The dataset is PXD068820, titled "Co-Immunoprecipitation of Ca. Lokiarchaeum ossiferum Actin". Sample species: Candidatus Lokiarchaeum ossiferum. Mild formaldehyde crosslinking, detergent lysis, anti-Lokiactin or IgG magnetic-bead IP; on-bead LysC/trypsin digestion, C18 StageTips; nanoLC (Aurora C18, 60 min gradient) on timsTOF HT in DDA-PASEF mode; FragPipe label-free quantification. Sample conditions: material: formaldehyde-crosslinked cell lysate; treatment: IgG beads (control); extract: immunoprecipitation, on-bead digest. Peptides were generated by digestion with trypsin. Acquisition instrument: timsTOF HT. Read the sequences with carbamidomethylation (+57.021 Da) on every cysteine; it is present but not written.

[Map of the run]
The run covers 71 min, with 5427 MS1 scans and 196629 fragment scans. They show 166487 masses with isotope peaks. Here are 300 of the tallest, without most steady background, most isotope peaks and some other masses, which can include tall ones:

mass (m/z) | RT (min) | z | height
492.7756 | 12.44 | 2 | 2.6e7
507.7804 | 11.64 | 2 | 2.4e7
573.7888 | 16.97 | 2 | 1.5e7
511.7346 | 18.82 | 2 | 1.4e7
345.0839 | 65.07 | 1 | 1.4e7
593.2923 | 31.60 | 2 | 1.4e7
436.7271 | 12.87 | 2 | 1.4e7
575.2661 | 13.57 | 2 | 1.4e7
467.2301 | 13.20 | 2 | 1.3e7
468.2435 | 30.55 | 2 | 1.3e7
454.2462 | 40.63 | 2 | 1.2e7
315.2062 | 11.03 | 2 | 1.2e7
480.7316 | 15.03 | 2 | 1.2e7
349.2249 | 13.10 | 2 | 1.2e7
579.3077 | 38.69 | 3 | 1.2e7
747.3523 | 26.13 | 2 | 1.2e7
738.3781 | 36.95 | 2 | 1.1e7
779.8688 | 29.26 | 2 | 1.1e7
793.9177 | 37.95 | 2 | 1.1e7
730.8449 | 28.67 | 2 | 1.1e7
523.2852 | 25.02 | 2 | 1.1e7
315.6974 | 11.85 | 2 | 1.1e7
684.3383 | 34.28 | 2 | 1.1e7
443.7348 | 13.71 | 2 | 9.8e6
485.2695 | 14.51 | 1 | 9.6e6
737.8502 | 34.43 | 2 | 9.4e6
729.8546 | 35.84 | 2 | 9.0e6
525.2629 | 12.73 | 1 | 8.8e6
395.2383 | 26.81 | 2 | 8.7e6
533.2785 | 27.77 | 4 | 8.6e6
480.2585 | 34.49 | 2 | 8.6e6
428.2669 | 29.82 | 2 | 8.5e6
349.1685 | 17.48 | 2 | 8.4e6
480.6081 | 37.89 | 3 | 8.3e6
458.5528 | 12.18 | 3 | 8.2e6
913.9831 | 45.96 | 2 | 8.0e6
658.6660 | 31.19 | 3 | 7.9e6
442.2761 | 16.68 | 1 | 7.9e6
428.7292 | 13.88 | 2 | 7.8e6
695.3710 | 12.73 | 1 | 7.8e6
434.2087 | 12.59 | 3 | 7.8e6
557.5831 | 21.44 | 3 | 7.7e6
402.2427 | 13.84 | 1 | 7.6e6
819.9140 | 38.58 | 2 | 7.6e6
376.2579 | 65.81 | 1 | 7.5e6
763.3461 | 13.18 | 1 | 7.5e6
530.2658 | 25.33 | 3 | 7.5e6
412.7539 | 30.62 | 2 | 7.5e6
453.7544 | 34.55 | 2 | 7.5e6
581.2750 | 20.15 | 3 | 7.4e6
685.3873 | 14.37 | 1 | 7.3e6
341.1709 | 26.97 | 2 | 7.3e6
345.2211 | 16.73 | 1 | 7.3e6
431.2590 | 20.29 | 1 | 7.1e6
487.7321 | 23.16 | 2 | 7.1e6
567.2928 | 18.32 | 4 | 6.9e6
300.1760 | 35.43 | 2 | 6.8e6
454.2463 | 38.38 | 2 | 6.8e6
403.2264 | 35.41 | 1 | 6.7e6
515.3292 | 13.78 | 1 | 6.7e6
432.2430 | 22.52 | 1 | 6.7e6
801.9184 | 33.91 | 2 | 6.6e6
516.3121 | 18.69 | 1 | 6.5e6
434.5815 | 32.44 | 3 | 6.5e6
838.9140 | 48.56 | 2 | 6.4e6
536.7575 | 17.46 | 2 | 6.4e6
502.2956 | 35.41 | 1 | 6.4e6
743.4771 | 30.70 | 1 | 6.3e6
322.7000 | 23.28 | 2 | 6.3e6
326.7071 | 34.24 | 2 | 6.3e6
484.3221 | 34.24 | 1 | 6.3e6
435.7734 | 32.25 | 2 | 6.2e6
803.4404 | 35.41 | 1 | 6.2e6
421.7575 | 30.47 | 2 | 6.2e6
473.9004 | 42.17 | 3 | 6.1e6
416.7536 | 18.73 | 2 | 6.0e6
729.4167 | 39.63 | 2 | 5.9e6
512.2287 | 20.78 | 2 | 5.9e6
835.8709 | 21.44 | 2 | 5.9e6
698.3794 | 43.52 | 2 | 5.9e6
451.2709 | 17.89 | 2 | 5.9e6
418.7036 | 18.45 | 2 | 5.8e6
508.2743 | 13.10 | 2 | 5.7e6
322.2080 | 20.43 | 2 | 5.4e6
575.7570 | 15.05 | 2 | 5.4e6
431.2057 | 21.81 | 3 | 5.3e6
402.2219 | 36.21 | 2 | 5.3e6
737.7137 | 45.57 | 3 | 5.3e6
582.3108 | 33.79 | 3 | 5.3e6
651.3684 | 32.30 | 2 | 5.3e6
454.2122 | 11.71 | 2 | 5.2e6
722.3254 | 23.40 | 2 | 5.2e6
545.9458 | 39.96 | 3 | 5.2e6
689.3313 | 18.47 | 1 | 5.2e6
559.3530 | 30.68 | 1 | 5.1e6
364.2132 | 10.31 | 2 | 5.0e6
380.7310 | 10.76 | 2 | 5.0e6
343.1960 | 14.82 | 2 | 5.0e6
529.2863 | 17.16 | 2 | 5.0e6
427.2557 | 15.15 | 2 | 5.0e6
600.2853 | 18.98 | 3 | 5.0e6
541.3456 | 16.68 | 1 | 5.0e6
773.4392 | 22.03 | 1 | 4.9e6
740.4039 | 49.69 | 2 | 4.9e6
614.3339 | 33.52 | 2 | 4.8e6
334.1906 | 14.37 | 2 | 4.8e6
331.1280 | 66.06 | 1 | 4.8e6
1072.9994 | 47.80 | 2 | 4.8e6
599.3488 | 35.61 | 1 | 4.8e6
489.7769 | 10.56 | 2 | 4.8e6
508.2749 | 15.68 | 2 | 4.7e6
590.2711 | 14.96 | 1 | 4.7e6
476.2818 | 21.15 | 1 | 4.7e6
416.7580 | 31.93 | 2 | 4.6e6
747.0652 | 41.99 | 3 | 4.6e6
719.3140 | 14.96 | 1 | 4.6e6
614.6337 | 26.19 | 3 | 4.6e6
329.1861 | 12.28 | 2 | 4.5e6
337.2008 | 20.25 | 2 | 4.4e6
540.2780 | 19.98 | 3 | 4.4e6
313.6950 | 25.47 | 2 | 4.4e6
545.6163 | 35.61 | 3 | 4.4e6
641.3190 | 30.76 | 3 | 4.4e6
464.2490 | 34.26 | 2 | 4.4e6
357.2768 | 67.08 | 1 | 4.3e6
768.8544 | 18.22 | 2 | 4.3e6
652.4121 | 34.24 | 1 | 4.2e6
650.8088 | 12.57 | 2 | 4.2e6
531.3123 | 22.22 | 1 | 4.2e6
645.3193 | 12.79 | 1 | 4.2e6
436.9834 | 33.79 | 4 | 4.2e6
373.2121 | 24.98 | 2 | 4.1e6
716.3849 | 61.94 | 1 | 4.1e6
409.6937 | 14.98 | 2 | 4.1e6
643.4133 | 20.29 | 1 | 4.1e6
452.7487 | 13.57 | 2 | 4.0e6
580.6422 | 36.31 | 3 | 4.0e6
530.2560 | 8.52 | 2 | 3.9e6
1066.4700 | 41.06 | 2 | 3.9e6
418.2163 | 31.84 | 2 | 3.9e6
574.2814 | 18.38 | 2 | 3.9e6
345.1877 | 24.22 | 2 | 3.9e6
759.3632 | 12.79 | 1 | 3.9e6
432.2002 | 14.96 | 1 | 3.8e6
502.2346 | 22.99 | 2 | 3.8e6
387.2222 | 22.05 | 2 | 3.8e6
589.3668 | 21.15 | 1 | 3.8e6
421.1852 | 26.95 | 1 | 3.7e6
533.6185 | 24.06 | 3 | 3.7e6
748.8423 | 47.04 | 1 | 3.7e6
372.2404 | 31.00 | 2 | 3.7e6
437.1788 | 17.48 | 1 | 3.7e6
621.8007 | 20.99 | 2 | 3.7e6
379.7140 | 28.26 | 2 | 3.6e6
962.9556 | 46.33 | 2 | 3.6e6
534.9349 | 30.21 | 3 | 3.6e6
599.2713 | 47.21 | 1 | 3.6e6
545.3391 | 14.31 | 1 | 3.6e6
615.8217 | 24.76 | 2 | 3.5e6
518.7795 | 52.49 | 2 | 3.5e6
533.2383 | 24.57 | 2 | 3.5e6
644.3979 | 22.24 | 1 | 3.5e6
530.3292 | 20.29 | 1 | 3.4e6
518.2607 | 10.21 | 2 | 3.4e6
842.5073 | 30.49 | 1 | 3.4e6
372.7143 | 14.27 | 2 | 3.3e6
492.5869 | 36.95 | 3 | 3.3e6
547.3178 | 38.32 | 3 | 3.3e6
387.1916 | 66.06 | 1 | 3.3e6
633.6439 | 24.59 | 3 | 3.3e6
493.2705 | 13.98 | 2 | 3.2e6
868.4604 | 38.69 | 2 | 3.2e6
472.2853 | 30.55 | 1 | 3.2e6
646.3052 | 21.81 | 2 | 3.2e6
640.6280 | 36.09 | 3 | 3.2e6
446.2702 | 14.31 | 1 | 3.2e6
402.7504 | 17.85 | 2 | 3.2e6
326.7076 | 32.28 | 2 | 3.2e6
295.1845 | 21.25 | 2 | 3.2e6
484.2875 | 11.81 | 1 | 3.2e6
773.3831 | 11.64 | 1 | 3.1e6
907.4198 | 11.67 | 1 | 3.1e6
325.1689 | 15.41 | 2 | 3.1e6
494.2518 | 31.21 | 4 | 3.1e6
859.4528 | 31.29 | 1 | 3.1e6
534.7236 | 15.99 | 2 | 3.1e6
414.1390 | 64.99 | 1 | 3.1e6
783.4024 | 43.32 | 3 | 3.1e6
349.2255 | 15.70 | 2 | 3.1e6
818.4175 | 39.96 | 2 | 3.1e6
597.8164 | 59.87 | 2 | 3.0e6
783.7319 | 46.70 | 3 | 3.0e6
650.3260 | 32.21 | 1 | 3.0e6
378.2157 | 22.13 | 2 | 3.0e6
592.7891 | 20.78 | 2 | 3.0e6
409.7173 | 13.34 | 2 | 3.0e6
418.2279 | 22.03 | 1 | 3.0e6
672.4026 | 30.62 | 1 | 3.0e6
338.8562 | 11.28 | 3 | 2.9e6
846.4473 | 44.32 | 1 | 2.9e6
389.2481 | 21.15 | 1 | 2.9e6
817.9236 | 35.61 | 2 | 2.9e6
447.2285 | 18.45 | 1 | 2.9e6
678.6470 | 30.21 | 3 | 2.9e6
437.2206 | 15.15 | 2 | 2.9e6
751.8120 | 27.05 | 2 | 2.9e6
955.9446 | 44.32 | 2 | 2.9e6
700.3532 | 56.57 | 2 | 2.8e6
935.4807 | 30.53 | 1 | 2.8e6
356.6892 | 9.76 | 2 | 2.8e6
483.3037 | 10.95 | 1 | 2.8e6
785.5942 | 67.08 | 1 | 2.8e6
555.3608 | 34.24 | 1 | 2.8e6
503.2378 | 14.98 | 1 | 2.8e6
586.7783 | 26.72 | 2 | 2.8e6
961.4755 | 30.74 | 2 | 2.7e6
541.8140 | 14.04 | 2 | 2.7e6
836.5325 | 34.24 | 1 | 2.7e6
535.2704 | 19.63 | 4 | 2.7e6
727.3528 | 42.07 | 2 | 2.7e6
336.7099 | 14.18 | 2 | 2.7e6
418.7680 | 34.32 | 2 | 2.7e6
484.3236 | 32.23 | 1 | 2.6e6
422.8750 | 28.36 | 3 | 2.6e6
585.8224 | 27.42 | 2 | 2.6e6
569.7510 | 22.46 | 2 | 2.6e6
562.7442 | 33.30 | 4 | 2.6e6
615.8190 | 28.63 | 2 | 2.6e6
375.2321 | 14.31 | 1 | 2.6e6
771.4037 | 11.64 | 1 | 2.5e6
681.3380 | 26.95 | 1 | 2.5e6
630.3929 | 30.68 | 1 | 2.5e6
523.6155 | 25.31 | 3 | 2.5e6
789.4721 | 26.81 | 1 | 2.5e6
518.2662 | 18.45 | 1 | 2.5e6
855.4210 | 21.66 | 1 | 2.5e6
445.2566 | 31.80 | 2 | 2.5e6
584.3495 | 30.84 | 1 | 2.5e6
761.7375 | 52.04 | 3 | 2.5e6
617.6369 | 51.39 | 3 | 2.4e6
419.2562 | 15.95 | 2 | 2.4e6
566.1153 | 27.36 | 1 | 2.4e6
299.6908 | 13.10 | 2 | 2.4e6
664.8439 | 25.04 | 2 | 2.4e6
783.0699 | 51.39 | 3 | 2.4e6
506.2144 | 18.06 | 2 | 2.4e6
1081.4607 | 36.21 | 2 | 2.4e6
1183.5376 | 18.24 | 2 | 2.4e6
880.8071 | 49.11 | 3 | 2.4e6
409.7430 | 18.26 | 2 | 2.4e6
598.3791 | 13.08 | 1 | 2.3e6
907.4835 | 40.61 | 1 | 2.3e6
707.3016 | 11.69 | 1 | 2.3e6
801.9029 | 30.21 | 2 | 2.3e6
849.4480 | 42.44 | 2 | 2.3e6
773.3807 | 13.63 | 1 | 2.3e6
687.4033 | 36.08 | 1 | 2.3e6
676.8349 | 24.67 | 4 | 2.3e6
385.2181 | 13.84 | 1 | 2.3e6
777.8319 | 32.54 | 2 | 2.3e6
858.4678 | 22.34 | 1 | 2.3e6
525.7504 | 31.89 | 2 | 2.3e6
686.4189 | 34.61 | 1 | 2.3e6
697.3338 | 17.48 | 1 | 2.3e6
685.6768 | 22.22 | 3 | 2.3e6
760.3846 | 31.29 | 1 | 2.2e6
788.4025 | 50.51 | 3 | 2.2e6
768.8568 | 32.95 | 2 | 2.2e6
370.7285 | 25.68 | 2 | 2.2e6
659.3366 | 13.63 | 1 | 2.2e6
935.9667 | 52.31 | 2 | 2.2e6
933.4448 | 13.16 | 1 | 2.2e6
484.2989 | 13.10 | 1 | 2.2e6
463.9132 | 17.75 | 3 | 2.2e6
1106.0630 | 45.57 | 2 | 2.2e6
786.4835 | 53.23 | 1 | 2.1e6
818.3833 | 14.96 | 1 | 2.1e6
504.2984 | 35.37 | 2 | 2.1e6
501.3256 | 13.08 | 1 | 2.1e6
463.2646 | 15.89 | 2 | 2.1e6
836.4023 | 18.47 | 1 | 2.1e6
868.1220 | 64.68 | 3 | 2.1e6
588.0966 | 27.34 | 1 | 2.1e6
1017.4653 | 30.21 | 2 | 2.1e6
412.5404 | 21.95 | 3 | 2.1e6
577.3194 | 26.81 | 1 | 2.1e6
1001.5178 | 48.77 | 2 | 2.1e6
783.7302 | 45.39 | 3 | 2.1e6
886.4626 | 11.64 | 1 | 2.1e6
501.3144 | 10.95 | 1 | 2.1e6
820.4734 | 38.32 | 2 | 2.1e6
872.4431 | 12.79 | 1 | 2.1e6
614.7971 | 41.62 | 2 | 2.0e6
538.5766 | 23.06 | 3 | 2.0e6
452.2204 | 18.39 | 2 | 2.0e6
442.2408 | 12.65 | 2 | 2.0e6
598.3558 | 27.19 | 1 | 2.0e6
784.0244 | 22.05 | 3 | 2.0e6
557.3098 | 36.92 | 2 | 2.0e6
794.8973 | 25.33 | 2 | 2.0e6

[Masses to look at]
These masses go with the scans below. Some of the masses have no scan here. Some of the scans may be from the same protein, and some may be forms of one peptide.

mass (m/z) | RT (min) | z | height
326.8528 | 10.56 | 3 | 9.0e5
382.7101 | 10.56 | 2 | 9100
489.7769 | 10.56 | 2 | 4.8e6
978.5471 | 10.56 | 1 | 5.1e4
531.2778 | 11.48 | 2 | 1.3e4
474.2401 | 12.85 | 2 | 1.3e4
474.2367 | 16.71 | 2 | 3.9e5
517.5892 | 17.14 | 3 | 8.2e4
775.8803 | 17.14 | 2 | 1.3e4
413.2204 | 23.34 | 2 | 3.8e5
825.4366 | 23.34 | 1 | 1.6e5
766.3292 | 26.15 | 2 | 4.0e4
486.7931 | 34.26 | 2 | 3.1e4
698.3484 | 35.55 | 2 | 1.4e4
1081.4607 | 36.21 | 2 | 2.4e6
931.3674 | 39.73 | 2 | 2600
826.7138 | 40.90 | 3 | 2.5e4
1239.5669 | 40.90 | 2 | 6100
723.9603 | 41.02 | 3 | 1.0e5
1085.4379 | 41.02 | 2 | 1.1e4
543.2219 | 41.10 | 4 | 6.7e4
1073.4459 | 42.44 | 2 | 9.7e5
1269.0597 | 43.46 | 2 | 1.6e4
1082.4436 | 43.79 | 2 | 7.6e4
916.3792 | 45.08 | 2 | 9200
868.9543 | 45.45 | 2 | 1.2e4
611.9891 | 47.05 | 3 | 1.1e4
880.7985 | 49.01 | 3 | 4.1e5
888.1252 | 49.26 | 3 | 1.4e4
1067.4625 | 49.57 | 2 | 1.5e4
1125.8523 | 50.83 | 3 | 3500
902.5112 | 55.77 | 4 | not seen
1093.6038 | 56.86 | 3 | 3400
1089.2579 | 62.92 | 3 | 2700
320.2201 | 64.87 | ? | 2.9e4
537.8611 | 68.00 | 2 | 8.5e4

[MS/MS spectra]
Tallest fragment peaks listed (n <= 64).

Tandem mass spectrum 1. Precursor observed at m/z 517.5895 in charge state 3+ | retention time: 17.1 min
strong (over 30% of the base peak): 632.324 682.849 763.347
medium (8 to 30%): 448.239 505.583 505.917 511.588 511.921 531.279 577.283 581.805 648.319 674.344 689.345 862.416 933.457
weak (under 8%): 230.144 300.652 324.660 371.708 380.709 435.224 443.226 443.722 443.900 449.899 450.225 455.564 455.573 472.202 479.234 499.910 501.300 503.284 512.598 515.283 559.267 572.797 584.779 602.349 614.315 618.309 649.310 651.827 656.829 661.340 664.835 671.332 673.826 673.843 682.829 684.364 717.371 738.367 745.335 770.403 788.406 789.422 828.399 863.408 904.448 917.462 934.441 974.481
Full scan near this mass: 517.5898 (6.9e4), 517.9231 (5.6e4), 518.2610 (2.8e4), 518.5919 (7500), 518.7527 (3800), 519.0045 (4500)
Peaks accounted for:
300.652 b6-H2O^2
324.660 y6^2
443.226 b9-H2O^2
448.239 y4
472.202 b5-H2O
479.234 b10-NH3^2
511.588 prec-H2O^3
511.921 prec-NH3^3
531.279 y10^2
559.267 y5-H2O
572.797 y11-H2O^2
577.283 y5
581.805 y11^2
618.309 b6
632.324 y12^2
648.319 y6
671.332 b7-H2O
673.843 y13-H2O^2
674.344 y13-NH3^2
682.849 y13^2
689.345 b7
738.367 y14-H2O^2
745.335 y7-H2O
763.347 y7
770.403 b8-H2O
788.406 b8
862.416 y8
933.457 y9
974.481 b10
Shortlist:
* GETTTKAVDAETAEK | confident

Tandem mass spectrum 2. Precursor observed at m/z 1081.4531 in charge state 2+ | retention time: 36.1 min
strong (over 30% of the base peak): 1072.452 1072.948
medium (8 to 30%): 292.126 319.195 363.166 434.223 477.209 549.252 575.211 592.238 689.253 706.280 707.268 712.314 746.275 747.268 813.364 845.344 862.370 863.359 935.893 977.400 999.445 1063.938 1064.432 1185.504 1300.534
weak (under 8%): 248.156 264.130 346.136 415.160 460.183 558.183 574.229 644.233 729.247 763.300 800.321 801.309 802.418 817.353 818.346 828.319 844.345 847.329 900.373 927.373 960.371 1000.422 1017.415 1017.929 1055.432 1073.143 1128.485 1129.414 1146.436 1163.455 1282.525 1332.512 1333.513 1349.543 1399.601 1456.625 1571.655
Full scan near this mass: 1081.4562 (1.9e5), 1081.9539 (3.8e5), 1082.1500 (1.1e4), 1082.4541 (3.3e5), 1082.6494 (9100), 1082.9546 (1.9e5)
Peaks accounted for:
264.130 a2
292.126 b2
319.195 y3
346.136 b3-NH3
363.166 b3
415.160 int(ANDN)
434.223 y4
460.183 b4-NH3
477.209 b4
549.252 y5
574.229 b5-H2O
575.211 b5-NH3
592.238 b5
689.253 b6-NH3
706.280 b6
712.314 y6
746.275 b7-NH3
763.300 b7
813.364 y7
845.344 b8-NH3
862.370 b8
900.373 y16^2
927.373 y17-NH3^2
935.893 y17^2
960.371 b9-NH3
977.400 b9
999.445 y8
1017.415 y18^2
1072.452 prec-H2O^2
1072.948 prec-NH3^2
1128.485 y9
1146.436 b11-NH3
1163.455 b11
1185.504 y10
1282.525 y11-H2O
1300.534 y11
1332.512 b12-NH3
1333.513 b12-NH3 isotope
1349.543 b12
1399.601 y12
1456.625 y13
Shortlist:
* QYANDNGVDGEWTYDDATK | confident

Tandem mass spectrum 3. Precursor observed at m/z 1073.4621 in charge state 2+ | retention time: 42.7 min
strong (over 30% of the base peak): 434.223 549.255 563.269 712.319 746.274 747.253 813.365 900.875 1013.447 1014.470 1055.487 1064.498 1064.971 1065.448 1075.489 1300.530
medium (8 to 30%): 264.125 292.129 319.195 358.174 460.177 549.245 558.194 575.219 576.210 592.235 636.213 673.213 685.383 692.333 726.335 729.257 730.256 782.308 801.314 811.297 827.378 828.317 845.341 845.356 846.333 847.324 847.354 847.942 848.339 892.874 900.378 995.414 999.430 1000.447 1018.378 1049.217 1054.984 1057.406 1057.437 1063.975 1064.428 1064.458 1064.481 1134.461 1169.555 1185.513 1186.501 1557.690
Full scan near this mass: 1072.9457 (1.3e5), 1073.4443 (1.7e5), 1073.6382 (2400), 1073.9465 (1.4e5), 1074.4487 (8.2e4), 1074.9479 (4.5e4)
Peaks accounted for: none
Shortlist: no reliable match

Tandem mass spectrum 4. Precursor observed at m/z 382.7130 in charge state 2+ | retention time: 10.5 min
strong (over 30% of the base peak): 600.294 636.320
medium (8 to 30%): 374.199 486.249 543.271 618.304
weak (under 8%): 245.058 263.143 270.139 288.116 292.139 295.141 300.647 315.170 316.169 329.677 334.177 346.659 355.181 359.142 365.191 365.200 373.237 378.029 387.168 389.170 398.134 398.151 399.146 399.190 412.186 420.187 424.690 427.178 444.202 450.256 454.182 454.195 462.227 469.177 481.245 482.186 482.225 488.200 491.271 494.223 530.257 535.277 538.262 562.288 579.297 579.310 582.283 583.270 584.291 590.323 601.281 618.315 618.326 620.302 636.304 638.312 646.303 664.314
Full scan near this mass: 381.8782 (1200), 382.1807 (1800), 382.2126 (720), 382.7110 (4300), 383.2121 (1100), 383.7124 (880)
Peaks accounted for:
315.170 b3
374.199 prec-NH3^2
399.190 b4-NH3
450.256 y4
579.297 y5
600.294 b6-H2O
601.281 b6-NH3
618.304 b6
636.320 y6
Shortlist:
* KGETTTK | likely

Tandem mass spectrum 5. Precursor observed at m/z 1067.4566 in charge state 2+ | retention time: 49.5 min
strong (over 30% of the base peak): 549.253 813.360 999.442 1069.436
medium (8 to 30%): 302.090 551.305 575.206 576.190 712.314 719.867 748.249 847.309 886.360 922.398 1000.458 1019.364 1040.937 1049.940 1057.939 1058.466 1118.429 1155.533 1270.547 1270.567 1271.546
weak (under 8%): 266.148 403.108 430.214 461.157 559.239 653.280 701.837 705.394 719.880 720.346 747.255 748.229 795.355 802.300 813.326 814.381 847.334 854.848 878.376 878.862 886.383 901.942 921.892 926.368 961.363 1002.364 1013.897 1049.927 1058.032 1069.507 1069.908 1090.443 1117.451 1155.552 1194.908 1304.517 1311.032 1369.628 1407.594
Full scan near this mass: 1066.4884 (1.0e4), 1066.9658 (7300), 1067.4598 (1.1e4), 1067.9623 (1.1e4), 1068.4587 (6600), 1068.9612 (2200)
Peaks accounted for:
403.108 int(N(deam)DN(deam)G)
549.253 y5
575.206 b5-H2O
576.190 b5-NH3
712.314 y6
747.255 b7-H2O
748.249 b7-NH3
795.355 y7-H2O
813.360 y7
847.309 b8-NH3
886.360 y16^2
921.892 y17^2
922.398 y17^2 isotope
961.363 b9-H2O
999.442 y8
1019.364 b10-NH3
1117.451 b11-H2O
1118.429 b11-NH3
1155.533 y10
1270.567 y11
1304.517 b12-NH3
1369.628 y12
Shortlist:
* QYAN(deam)DN(deam)GVDGVWTYDDATK | probable

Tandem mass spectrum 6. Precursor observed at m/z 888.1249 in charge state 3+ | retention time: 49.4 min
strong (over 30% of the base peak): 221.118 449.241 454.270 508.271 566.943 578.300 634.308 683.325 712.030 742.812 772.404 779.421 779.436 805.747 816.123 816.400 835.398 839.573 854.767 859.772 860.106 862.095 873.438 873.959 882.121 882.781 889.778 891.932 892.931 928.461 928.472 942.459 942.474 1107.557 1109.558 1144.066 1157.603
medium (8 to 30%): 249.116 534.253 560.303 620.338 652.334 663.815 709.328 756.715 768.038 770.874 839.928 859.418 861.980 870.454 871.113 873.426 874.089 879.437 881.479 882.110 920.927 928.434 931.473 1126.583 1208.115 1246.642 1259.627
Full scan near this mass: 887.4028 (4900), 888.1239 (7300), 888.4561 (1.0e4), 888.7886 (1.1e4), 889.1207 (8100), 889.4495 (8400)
Peaks accounted for: none
Shortlist: no confident match

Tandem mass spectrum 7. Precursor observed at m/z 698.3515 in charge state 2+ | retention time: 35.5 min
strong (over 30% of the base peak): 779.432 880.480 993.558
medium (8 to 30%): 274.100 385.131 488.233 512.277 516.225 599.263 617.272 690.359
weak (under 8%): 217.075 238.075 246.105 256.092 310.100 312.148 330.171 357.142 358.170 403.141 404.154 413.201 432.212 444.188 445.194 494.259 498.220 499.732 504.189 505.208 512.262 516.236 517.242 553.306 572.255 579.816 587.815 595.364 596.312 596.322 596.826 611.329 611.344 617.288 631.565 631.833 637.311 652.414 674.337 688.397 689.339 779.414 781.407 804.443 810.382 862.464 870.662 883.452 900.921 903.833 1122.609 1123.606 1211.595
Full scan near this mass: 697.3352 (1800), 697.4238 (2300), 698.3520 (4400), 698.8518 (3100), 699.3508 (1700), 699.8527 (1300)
Peaks accounted for:
246.105 a3
256.092 b3-H2O
274.100 b3
385.131 b4-H2O
403.141 b4
488.233 a5
494.259 y4-H2O
498.220 b5-H2O
512.277 y4
516.225 b5
596.312 y11-H2O^2
599.263 b6-H2O
611.344 y5
617.272 b6
631.833 y12-H2O^2
689.339 prec-H2O^2
779.432 y7
862.464 y8-H2O
880.480 y8
993.558 y9
1122.609 y10
1123.606 y10 isotope
Shortlist:
* DASELTPAVTTYK | confident

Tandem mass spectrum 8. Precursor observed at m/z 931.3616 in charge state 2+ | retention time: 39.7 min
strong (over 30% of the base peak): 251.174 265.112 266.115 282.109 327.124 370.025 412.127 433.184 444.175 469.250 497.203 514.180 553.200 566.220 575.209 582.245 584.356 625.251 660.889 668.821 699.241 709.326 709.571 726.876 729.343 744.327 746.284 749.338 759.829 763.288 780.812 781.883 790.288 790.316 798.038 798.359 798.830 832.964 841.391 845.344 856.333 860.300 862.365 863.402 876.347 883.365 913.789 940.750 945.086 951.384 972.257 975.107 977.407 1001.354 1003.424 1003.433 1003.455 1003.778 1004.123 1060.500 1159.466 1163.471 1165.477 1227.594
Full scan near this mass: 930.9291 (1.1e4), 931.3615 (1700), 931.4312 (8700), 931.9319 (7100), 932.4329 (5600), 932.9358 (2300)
Peaks accounted for:
412.127 y3
575.209 b5-NH3
746.284 b7-NH3
763.288 b7
845.344 b8-NH3
862.365 b8
977.407 b9
1163.471 b11
Shortlist:
* QYANDNGVDGEWTYDD | possible

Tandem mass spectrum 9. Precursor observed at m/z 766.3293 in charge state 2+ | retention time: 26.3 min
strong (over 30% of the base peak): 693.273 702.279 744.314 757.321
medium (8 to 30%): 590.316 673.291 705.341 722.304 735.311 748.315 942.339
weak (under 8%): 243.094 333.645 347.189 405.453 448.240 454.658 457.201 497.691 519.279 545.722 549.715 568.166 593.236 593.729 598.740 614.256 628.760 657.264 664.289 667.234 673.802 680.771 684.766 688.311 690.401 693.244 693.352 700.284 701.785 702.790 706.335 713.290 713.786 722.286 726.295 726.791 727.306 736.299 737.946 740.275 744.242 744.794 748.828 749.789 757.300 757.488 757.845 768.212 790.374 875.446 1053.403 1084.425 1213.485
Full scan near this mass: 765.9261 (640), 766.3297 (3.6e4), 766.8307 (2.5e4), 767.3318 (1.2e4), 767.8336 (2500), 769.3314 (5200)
Peaks accounted for:
347.189 y3
448.240 y4
519.279 y5
590.316 y6
688.311 y7-NH3
705.341 y7
757.321 prec-H2O^2
875.446 y9
942.339 b9
1084.425 b11
Shortlist:
* GETTTEAVDAATAEK with a calcium ion in place of two protons (+37.947 Da) (unlocalised) | possible

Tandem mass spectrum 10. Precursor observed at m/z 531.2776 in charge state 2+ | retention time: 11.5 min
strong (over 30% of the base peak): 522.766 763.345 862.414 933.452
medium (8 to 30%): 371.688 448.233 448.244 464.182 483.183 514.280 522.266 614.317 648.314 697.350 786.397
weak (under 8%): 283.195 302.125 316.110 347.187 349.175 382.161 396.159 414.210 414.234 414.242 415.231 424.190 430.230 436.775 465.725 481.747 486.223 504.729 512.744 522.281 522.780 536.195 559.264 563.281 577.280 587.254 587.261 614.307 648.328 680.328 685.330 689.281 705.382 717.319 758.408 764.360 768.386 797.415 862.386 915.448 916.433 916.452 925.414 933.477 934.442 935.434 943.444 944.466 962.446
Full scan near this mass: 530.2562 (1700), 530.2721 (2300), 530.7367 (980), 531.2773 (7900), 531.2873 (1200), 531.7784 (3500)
Relative to scan 1, the neutral mass is about 489.21 Da lighter. Recurring here: scan 1's y4, y5, y6, y7, y8 and y9.
Peaks accounted for:
347.187 y3
349.175 b7-H2O^2
414.234 b4
430.230 y4-H2O
448.244 y4
522.266 prec-H2O^2
522.766 prec-NH3^2
559.264 y5-H2O
577.280 y5
614.317 b6
648.314 y6
697.350 b7-H2O
763.345 y7
768.386 b8-H2O
786.397 b8
862.414 y8
915.448 b9
916.433 y9-NH3
933.452 y9
Shortlist:
* KAVDAETAEK | confident

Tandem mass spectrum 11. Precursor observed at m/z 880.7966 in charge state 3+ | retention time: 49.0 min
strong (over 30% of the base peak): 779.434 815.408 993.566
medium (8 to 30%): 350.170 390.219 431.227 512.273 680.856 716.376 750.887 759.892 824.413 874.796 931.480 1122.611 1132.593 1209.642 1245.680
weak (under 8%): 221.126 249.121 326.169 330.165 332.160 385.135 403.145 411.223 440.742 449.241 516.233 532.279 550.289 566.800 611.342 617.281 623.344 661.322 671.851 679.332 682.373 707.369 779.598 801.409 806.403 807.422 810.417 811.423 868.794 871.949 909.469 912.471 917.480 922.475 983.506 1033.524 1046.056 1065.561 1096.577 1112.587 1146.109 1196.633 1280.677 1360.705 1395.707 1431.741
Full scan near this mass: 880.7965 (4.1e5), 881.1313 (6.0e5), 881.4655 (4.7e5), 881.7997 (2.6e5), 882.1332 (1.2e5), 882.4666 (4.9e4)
Relative to scan 7, the neutral mass is about 1244.68 Da heavier. Shared peaks include scan 7's y4, y5, y7, y9 and y10.
Peaks accounted for:
249.121 b2
330.165 int(VTE)
332.160 b3-H2O
350.170 b3
390.219 y7^2
403.145 int(DASE)
411.223 y3
431.227 b4-H2O
440.742 y8^2
449.241 b4
512.273 y4
532.279 b5-H2O
550.289 b5
566.800 b10^2
611.342 y5
623.344 b11^2
661.322 b6-H2O
671.851 b12-H2O^2
679.332 b6
680.856 b12^2
682.373 y6
707.369 b13-H2O^2
716.376 b13^2
750.887 b14-H2O^2
759.892 b14^2
779.434 y7
807.422 b7
815.408 b15-H2O^2
824.413 b15^2
871.949 b16-H2O^2
874.796 prec-H2O^3
917.480 y17^2
922.475 b17-H2O^2
931.480 b17^2
993.566 y9
1033.524 b9
1046.056 y19^2
1096.577 y20^2
1122.611 y10
1132.593 b10
1146.109 y21^2
1196.633 y22^2
1209.642 y11
1245.680 b11
1280.677 y12
1360.705 b12
1395.707 y13
1431.741 b13
Shortlist:
* TFTVTEKPEVIDASELTPAVTTYK | confident

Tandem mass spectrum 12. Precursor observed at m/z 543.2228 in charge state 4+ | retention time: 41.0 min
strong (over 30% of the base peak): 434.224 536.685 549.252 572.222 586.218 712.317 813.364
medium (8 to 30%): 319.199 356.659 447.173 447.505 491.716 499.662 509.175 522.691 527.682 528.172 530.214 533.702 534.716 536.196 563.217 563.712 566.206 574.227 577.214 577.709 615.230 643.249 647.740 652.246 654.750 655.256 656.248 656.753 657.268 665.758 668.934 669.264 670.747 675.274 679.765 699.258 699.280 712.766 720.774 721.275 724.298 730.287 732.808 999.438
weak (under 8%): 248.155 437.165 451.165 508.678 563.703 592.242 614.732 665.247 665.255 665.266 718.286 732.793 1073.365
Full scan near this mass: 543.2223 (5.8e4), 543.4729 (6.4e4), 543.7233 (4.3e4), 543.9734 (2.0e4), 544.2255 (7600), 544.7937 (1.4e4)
Against scan 5, this peptide measures about 35.96 Da heavier. The peaks in common include that scan's y5, y6, y7 and y8.
Peaks accounted for:
319.199 y3
356.659 y6^2
434.224 y4
491.716 y8-NH3^2
549.252 y5
574.227 b5-H2O
592.242 b5
654.750 y11^2
655.256 y11^2 isotope
712.317 y6
724.298 y13-NH3^2
732.808 y13^2
813.364 y7
999.438 y8
Shortlist:
* QYANDNGVDGVWTYDDATK with a calcium ion in place of two protons (+37.947 Da) (unlocalised) | probable

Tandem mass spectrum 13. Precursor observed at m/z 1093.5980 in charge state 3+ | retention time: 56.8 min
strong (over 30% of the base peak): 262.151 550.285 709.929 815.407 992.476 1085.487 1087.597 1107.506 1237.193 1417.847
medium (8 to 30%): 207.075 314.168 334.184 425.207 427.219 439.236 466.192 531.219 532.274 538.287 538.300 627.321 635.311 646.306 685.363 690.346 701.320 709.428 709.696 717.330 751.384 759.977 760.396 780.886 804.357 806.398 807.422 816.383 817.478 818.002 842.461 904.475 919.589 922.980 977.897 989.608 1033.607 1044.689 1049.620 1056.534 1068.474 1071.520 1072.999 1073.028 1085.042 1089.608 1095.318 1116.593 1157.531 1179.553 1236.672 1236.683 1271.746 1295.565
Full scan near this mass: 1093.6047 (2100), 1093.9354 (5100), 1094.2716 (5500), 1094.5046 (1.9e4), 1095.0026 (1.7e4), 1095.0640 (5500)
Peaks accounted for: none
Shortlist: no confident match

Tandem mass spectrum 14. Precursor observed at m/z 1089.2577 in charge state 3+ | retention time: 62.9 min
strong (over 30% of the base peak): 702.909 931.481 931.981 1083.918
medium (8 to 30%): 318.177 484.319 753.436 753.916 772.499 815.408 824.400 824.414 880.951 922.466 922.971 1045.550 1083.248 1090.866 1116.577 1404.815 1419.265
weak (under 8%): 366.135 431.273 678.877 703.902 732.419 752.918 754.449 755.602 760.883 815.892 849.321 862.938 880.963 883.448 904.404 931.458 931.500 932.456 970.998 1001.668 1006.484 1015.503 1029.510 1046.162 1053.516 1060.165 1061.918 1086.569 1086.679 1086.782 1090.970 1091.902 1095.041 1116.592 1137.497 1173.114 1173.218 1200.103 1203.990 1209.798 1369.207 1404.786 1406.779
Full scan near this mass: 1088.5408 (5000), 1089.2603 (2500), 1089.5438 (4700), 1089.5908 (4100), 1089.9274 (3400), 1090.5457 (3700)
Peaks accounted for: none
Shortlist: no peptide assigned

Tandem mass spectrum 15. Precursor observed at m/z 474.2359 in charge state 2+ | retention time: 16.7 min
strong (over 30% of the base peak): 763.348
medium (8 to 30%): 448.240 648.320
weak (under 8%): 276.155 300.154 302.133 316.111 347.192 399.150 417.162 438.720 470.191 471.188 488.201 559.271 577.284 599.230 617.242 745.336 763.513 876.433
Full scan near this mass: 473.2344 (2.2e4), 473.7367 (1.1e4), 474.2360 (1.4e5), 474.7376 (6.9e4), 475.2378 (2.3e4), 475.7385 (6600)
Peaks accounted for: none
Shortlist: no peptide assigned

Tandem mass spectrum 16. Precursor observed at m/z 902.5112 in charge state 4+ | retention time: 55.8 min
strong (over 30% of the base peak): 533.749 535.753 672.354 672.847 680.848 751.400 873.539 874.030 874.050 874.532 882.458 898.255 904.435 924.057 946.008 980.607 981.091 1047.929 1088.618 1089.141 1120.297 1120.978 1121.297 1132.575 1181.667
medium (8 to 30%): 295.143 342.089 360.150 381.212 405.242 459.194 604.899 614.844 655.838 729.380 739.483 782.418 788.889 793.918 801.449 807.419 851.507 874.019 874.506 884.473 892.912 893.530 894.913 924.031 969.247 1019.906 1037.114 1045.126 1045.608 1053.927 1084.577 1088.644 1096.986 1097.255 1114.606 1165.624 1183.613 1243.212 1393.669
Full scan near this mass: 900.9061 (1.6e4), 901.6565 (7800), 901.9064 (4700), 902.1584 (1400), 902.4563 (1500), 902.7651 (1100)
Compared with scan 11, this peptide measures about 966.65 Da heavier. Shared peaks include scan 11's b7, b10 and b12^2. Moved by the same mass, divided by the ion's charge: that scan's y7^2 to 873.539 (y16^2 here), y8^2 to 924.057 (y17^2 here).
Peaks accounted for:
680.848 b12^2
807.419 b7
873.539 y16^2
898.255 prec-NH3^4
924.057 y17^2
980.607 y18^2
1019.906 y28^3
1045.126 y19^2
1088.644 y20^2
1089.141 y20^2 isotope
1120.297 y31^3
1132.575 b10
1181.667 y22^2
Shortlist:
* TFTVTEKPEVIDASELTPAVTTYKLVINGKTLK | probable

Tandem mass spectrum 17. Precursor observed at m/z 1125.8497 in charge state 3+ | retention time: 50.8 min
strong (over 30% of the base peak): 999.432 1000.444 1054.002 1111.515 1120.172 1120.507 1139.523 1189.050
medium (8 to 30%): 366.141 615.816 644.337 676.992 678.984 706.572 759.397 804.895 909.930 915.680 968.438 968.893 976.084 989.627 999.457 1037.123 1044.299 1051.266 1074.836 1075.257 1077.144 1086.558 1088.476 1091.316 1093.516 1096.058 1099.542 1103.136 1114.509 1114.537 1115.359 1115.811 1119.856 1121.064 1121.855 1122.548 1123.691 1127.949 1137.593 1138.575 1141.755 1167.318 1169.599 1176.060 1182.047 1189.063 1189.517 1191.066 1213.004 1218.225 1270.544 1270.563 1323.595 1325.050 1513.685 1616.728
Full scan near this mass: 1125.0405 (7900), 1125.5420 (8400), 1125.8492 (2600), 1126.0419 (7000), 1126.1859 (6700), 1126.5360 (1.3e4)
Peaks accounted for: none
Shortlist: none found

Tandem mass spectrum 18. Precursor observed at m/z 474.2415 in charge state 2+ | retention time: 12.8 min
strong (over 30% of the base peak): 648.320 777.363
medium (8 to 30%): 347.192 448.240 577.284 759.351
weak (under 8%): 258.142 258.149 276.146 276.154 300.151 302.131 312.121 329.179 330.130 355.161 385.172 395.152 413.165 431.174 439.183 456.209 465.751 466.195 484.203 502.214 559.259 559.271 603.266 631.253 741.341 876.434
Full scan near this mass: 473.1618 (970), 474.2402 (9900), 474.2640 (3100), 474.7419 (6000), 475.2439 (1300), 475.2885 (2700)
Peaks accounted for: none
Shortlist: no reliable match

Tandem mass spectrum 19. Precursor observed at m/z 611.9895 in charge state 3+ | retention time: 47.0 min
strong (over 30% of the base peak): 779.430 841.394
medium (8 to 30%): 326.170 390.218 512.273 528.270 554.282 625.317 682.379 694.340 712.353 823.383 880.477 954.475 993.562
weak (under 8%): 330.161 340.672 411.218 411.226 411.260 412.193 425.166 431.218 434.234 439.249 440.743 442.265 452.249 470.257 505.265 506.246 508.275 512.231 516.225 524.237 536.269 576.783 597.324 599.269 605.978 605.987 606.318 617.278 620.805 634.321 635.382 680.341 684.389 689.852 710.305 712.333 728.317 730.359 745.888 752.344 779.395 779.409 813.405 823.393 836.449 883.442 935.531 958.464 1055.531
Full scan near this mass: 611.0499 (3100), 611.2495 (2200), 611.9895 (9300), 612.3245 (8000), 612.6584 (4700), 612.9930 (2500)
Against scan 7, this peptide measures about 438.26 Da heavier. The peaks in common include that scan's y4, y7, y8 and y9. Moved by the same mass: that scan's b3 to 712.353 (b7 here), b4 to 841.394 (b8 here), b5 to 954.475 (b9 here), b6 to 1055.531 (b10 here).
Peaks accounted for:
326.170 b3
390.218 y7^2
411.226 y3
411.260 a4
439.249 b4
440.743 y8^2
470.257 int(PAVTT)
512.273 y4
536.269 b5-H2O
554.282 b5
597.324 a6
605.987 prec-H2O^3
606.318 prec-NH3^3
625.317 b6
682.379 y6
689.852 y13-NH3^2
694.340 b7-H2O
712.353 b7
745.888 y14-H2O^2
779.430 y7
823.383 b8-H2O
841.394 b8
880.477 y8
954.475 b9
993.562 y9
1055.531 b10
Shortlist:
* PEVIDASELTPAVTTYK | confident

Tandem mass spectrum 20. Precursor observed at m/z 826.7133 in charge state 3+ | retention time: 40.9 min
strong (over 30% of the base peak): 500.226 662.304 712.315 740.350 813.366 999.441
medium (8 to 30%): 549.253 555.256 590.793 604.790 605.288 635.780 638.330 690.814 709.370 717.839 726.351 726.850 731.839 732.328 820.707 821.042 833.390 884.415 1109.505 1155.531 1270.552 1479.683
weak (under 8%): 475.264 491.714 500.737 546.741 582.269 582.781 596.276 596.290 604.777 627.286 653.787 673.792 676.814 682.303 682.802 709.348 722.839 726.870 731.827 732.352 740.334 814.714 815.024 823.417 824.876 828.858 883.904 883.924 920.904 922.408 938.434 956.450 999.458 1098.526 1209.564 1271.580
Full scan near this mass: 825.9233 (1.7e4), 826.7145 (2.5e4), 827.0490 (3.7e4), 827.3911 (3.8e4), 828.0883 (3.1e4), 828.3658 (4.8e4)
Compared with scan 12, this peptide measures about 308.26 Da heavier. The peaks in common include that scan's y5, y6, y7 and y8.
Peaks accounted for:
475.264 b4
491.714 y8-NH3^2
500.226 y8^2
546.741 b10-NH3^2
549.253 y5
555.256 b10^2
596.276 b11-NH3^2
604.790 b11^2
605.288 b11^2 isotope
635.780 y11^2
638.330 b5
653.787 b12-NH3^2
662.304 b12^2
676.814 y12-NH3^2
682.303 b13-NH3^2
682.802 b13-NH3^2 isotope
690.814 b13^2
709.370 b6
712.315 y6
731.839 b14-NH3^2
740.350 b14^2
813.366 y7
820.707 prec-H2O^3
821.042 prec-NH3^3
823.417 b7
824.876 b15-NH3^2
833.390 b15^2
883.904 b16^2
920.904 y17^2
938.434 b8
956.450 b17-H2O^2
999.441 y8
1098.526 y9
1109.505 b10
1155.531 y10
1270.552 y11
1479.683 b14
Shortlist:
* AFKQYANDNGVDGVWTYDDATK | confident

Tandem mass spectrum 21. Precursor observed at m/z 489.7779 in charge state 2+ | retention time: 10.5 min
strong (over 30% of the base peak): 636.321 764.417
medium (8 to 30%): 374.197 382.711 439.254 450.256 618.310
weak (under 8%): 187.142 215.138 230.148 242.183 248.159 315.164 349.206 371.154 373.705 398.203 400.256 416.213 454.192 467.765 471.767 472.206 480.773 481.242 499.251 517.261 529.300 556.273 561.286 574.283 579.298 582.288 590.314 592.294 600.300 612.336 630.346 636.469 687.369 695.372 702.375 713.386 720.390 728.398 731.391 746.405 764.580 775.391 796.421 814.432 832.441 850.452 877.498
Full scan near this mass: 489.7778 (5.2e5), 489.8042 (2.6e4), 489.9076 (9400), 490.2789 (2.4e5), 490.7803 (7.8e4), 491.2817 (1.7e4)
Peaks accounted for:
187.142 a2
215.138 b2
230.148 y2-H2O
248.159 y2
315.164 int(KGE)
349.206 y3
373.705 y7-H2O^2
374.197 y7-NH3^2
382.711 y7^2
400.256 b4
416.213 int(KGET)
439.254 y8^2
450.256 y4
480.773 prec-H2O^2
529.300 b5
561.286 y5-H2O
579.298 y5
612.336 b6-H2O
618.310 y6-H2O
630.346 b6
636.321 y6
713.386 b7-H2O
731.391 b7
746.405 y7-H2O
764.417 y7
814.432 b8-H2O
832.441 b8
877.498 y8
Shortlist:
* TLKGETTTK | confident

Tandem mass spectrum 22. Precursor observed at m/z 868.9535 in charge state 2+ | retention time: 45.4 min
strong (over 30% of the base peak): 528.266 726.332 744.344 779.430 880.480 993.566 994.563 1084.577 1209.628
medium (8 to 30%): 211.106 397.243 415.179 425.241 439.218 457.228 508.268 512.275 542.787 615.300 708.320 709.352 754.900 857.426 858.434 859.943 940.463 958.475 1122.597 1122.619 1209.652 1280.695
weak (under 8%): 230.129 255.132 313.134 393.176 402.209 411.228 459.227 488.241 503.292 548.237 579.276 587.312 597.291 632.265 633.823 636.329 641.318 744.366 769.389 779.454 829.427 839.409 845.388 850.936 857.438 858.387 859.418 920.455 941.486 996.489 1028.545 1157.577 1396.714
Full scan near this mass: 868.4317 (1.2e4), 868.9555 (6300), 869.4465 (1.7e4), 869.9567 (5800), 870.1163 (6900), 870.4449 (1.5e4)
Against scan 19, this peptide measures about 97.05 Da lighter. Recurring here: that scan's y3, y4, y7, y8 and y9. Shifted by that mass: that scan's b5 to 457.228 (b4 here), b6 to 528.266 (b5 here), b7 to 615.300 (b6 here), b8 to 744.344 (b7 here), b9 to 857.426 (b8 here).
Peaks accounted for:
211.106 b2-H2O
411.228 y3
439.218 b4-H2O
457.228 b4
512.275 y4
528.266 b5
597.291 b6-H2O
615.300 b6
726.332 b7-H2O
744.344 b7
754.900 y14^2
779.430 y7
829.427 a8
839.409 b8-H2O
857.426 b8
859.943 prec-H2O^2
880.480 y8
940.463 b9-H2O
958.475 b9
993.566 y9
994.563 y9 isotope
1122.597 y10
1209.628 y11
1280.695 y12
Shortlist:
* EVIDASELTPAVTTYK | confident

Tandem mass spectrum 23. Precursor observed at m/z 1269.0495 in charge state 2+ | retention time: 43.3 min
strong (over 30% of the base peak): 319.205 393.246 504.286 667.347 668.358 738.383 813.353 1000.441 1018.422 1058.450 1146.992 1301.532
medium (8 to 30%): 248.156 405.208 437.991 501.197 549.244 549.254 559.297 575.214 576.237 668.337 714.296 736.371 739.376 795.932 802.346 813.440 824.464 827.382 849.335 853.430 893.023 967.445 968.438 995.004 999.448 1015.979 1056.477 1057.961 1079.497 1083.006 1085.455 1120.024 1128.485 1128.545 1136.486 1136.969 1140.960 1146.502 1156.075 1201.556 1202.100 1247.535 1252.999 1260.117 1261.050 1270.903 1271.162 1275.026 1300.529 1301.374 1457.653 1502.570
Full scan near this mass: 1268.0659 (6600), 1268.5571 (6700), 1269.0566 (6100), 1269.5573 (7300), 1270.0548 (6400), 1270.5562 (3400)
Against scan 2, the neutral mass is about 375.19 Da heavier. Recurring here: that scan's y5, y7, y8, y9 and y11. Shifted by that mass: scan 2's b5 to 967.445 (b8 here).
Peaks accounted for:
248.156 y2
504.286 b4
549.254 y5
667.347 b5
738.383 b6
813.353 y7
967.445 b8
999.448 y8
1128.485 y9
1136.486 b20-H2O^2
1136.969 b20-NH3^2
1300.529 y11
1301.532 y11 isotope
Shortlist:
* VFKQ(deam)YANDNGVDGEWTYDDATK | likely

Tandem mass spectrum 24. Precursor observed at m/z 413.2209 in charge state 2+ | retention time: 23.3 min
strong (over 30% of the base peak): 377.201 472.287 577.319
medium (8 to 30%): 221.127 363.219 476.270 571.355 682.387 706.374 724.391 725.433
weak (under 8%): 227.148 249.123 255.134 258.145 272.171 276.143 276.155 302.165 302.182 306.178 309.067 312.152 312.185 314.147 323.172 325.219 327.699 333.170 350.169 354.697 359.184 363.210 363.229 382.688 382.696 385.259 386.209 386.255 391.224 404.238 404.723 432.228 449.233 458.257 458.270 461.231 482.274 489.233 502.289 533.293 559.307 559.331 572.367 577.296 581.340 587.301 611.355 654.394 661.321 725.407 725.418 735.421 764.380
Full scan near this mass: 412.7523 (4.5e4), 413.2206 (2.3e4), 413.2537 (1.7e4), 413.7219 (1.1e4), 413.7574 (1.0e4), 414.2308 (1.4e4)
Compared with scan 11, the neutral mass is about 1814.94 Da lighter. The peaks in common include scan 11's b2, b3 and b4.
Peaks accounted for:
221.127 a2
249.123 b2
258.145 y2-H2O
276.155 y2
350.169 b3
377.201 y3
449.233 b4
458.257 y4-H2O
476.270 y4
559.307 y5-H2O
577.319 y5
661.321 b6-H2O
706.374 y6-H2O
724.391 y6
Shortlist:
* TFTVTEK | confident

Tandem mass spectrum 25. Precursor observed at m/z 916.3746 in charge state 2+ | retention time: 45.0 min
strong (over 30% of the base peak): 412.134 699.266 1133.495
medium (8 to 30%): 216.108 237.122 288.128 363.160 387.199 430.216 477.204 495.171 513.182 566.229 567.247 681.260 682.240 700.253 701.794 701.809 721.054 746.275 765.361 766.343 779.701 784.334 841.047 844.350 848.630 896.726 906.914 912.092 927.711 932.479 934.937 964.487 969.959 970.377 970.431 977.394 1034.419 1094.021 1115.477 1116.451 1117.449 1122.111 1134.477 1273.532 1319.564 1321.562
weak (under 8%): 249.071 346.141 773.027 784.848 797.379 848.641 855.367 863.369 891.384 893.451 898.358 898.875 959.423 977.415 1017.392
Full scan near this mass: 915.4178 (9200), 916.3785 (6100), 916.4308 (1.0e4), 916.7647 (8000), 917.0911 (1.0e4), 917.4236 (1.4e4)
Peaks accounted for:
249.071 y2
346.141 b3-NH3
363.160 b3
412.134 y3
477.204 b4
495.171 y4-H2O
513.182 y4
681.260 y5-H2O
699.266 y5
746.275 b7-NH3
844.350 b8-H2O
970.377 y8
977.394 b9
1017.392 b10-NH3
1034.419 b10
1115.477 b11-H2O
1116.451 b11-NH3
1117.449 b11-NH3 isotope
1133.495 b11
1319.564 b12
Shortlist:
* QYANDNGVDGVWTYDD | confident

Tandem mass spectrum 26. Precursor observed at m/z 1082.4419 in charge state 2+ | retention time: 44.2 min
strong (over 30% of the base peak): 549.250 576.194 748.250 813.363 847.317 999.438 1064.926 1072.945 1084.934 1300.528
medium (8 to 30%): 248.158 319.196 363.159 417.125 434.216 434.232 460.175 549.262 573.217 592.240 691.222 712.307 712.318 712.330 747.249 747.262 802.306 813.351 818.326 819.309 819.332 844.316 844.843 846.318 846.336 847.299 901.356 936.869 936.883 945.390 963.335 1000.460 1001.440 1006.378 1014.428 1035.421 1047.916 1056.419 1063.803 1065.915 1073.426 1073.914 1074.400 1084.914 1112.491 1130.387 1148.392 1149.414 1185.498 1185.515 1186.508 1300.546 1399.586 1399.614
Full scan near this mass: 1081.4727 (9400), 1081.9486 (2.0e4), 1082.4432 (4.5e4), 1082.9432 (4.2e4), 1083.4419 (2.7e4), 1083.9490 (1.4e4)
Compared with scan 2, this peptide measures about 1.98 Da heavier. The peaks in common include scan 2's y4, y5, y6, y7, y8, y10, y11 and y12. Moved by the same mass, divided by the ion's charge: scan 2's y16^2 to 901.356, y17^2 to 936.869.
Peaks accounted for:
248.158 y2
319.196 y3
417.125 int(AN(deam)DN(deam))
434.232 y4
460.175 b4-H2O
549.250 y5
576.194 b5-NH3
691.222 b6-NH3
712.318 y6
747.262 b7-H2O
748.250 b7-NH3
813.363 y7
846.318 b8-H2O
847.317 b8-NH3
901.356 y16^2
936.869 y17^2
999.438 y8
1073.426 prec-H2O^2
1073.914 prec-NH3^2
1148.392 b11-NH3
1185.498 y10
1186.508 y10 isotope
1300.528 y11
1399.614 y12
Shortlist:
* QYAN(deam)DN(deam)GVDGEWTYDDATK | confident

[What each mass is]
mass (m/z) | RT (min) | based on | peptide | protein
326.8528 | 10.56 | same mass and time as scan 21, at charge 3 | TLKGETTTK | spg of Streptococcus sp., a contaminant
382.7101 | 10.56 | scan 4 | KGETTTK (uncertain) | spg of Streptococcus sp., a contaminant, if the peptide is right
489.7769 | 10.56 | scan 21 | TLKGETTTK | spg of Streptococcus sp., a contaminant
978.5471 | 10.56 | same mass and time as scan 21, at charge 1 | TLKGETTTK | spg of Streptococcus sp., a contaminant
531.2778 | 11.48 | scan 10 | KAVDAETAEK | spg of Streptococcus sp., a contaminant
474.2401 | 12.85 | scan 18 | no label | -
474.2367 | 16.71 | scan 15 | no label | -
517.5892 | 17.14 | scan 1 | GETTTKAVDAETAEK | spg of Streptococcus sp., a contaminant
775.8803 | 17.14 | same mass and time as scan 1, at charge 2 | GETTTKAVDAETAEK | spg of Streptococcus sp., a contaminant
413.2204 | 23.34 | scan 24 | TFTVTEK | spg of Streptococcus sp., a contaminant
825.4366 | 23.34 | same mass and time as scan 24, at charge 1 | TFTVTEK | spg of Streptococcus sp., a contaminant
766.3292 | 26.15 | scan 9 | GETTTEAVDAATAEK plus a calcium ion in place of two protons (+37.947 Da), site not determined (only a guess) | spg of Streptococcus sp., a contaminant, if the peptide is right
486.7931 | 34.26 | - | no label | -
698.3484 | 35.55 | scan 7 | DASELTPAVTTYK | spg of Streptococcus sp., a contaminant
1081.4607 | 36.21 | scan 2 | QYANDNGVDGEWTYDDATK | spg of Streptococcus sp., a contaminant
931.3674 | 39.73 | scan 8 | QYANDNGVDGEWTYDD (only a guess) | spg of Streptococcus sp., a contaminant, if the peptide is right
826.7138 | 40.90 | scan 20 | AFKQYANDNGVDGVWTYDDATK | spg of Streptococcus sp., a contaminant
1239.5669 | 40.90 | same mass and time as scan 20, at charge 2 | AFKQYANDNGVDGVWTYDDATK | spg of Streptococcus sp., a contaminant
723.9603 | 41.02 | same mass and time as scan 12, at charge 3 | QYANDNGVDGVWTYDDATK and a calcium ion in place of two protons (+37.947 Da), position not fixed by the fragments | spg of Streptococcus sp., a contaminant
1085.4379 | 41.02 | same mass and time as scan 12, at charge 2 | QYANDNGVDGVWTYDDATK with a calcium ion in place of two protons (+37.947 Da); the site is not settled | spg of Streptococcus sp., a contaminant
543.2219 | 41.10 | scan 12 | QYANDNGVDGVWTYDDATK with a calcium ion in place of two protons (+37.947 Da); the site is not settled | spg of Streptococcus sp., a contaminant
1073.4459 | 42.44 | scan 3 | no label | -
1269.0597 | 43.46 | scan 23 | VFKQ(deam)YANDNGVDGEWTYDDATK (uncertain) | spg of Streptococcus sp., a contaminant, if the peptide is right
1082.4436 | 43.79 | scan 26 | QYAN(deam)DN(deam)GVDGEWTYDDATK | spg of Streptococcus sp., a contaminant
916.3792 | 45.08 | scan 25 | QYANDNGVDGVWTYDD | spg of Streptococcus sp., a contaminant
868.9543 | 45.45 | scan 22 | EVIDASELTPAVTTYK | spg of Streptococcus sp., a contaminant
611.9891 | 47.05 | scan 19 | PEVIDASELTPAVTTYK | spg of Streptococcus sp., a contaminant
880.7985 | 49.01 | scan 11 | TFTVTEKPEVIDASELTPAVTTYK | spg of Streptococcus sp., a contaminant
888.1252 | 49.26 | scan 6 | no label | -
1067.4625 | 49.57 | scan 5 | QYAN(deam)DN(deam)GVDGVWTYDDATK | spg of Streptococcus sp., a contaminant
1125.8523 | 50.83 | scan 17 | no label | -
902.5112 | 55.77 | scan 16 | TFTVTEKPEVIDASELTPAVTTYKLVINGKTLK | spg of Streptococcus sp., a contaminant
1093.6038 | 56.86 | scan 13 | no label | -
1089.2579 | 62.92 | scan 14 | no label | -
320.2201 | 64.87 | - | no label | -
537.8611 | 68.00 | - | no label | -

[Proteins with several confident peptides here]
- Scans 1, 2, 5, 7, 10, 11, 12, 16, 19, 20, 21, 22, 24, 25 and 26: 13 peptides of Immunoglobulin G-binding protein G (spg, P06654, Streptococcus sp.), a common contaminant. These scans cover residues 258-346 of its 448 residues. Scans 4, 8, 9 and 23 may belong here too.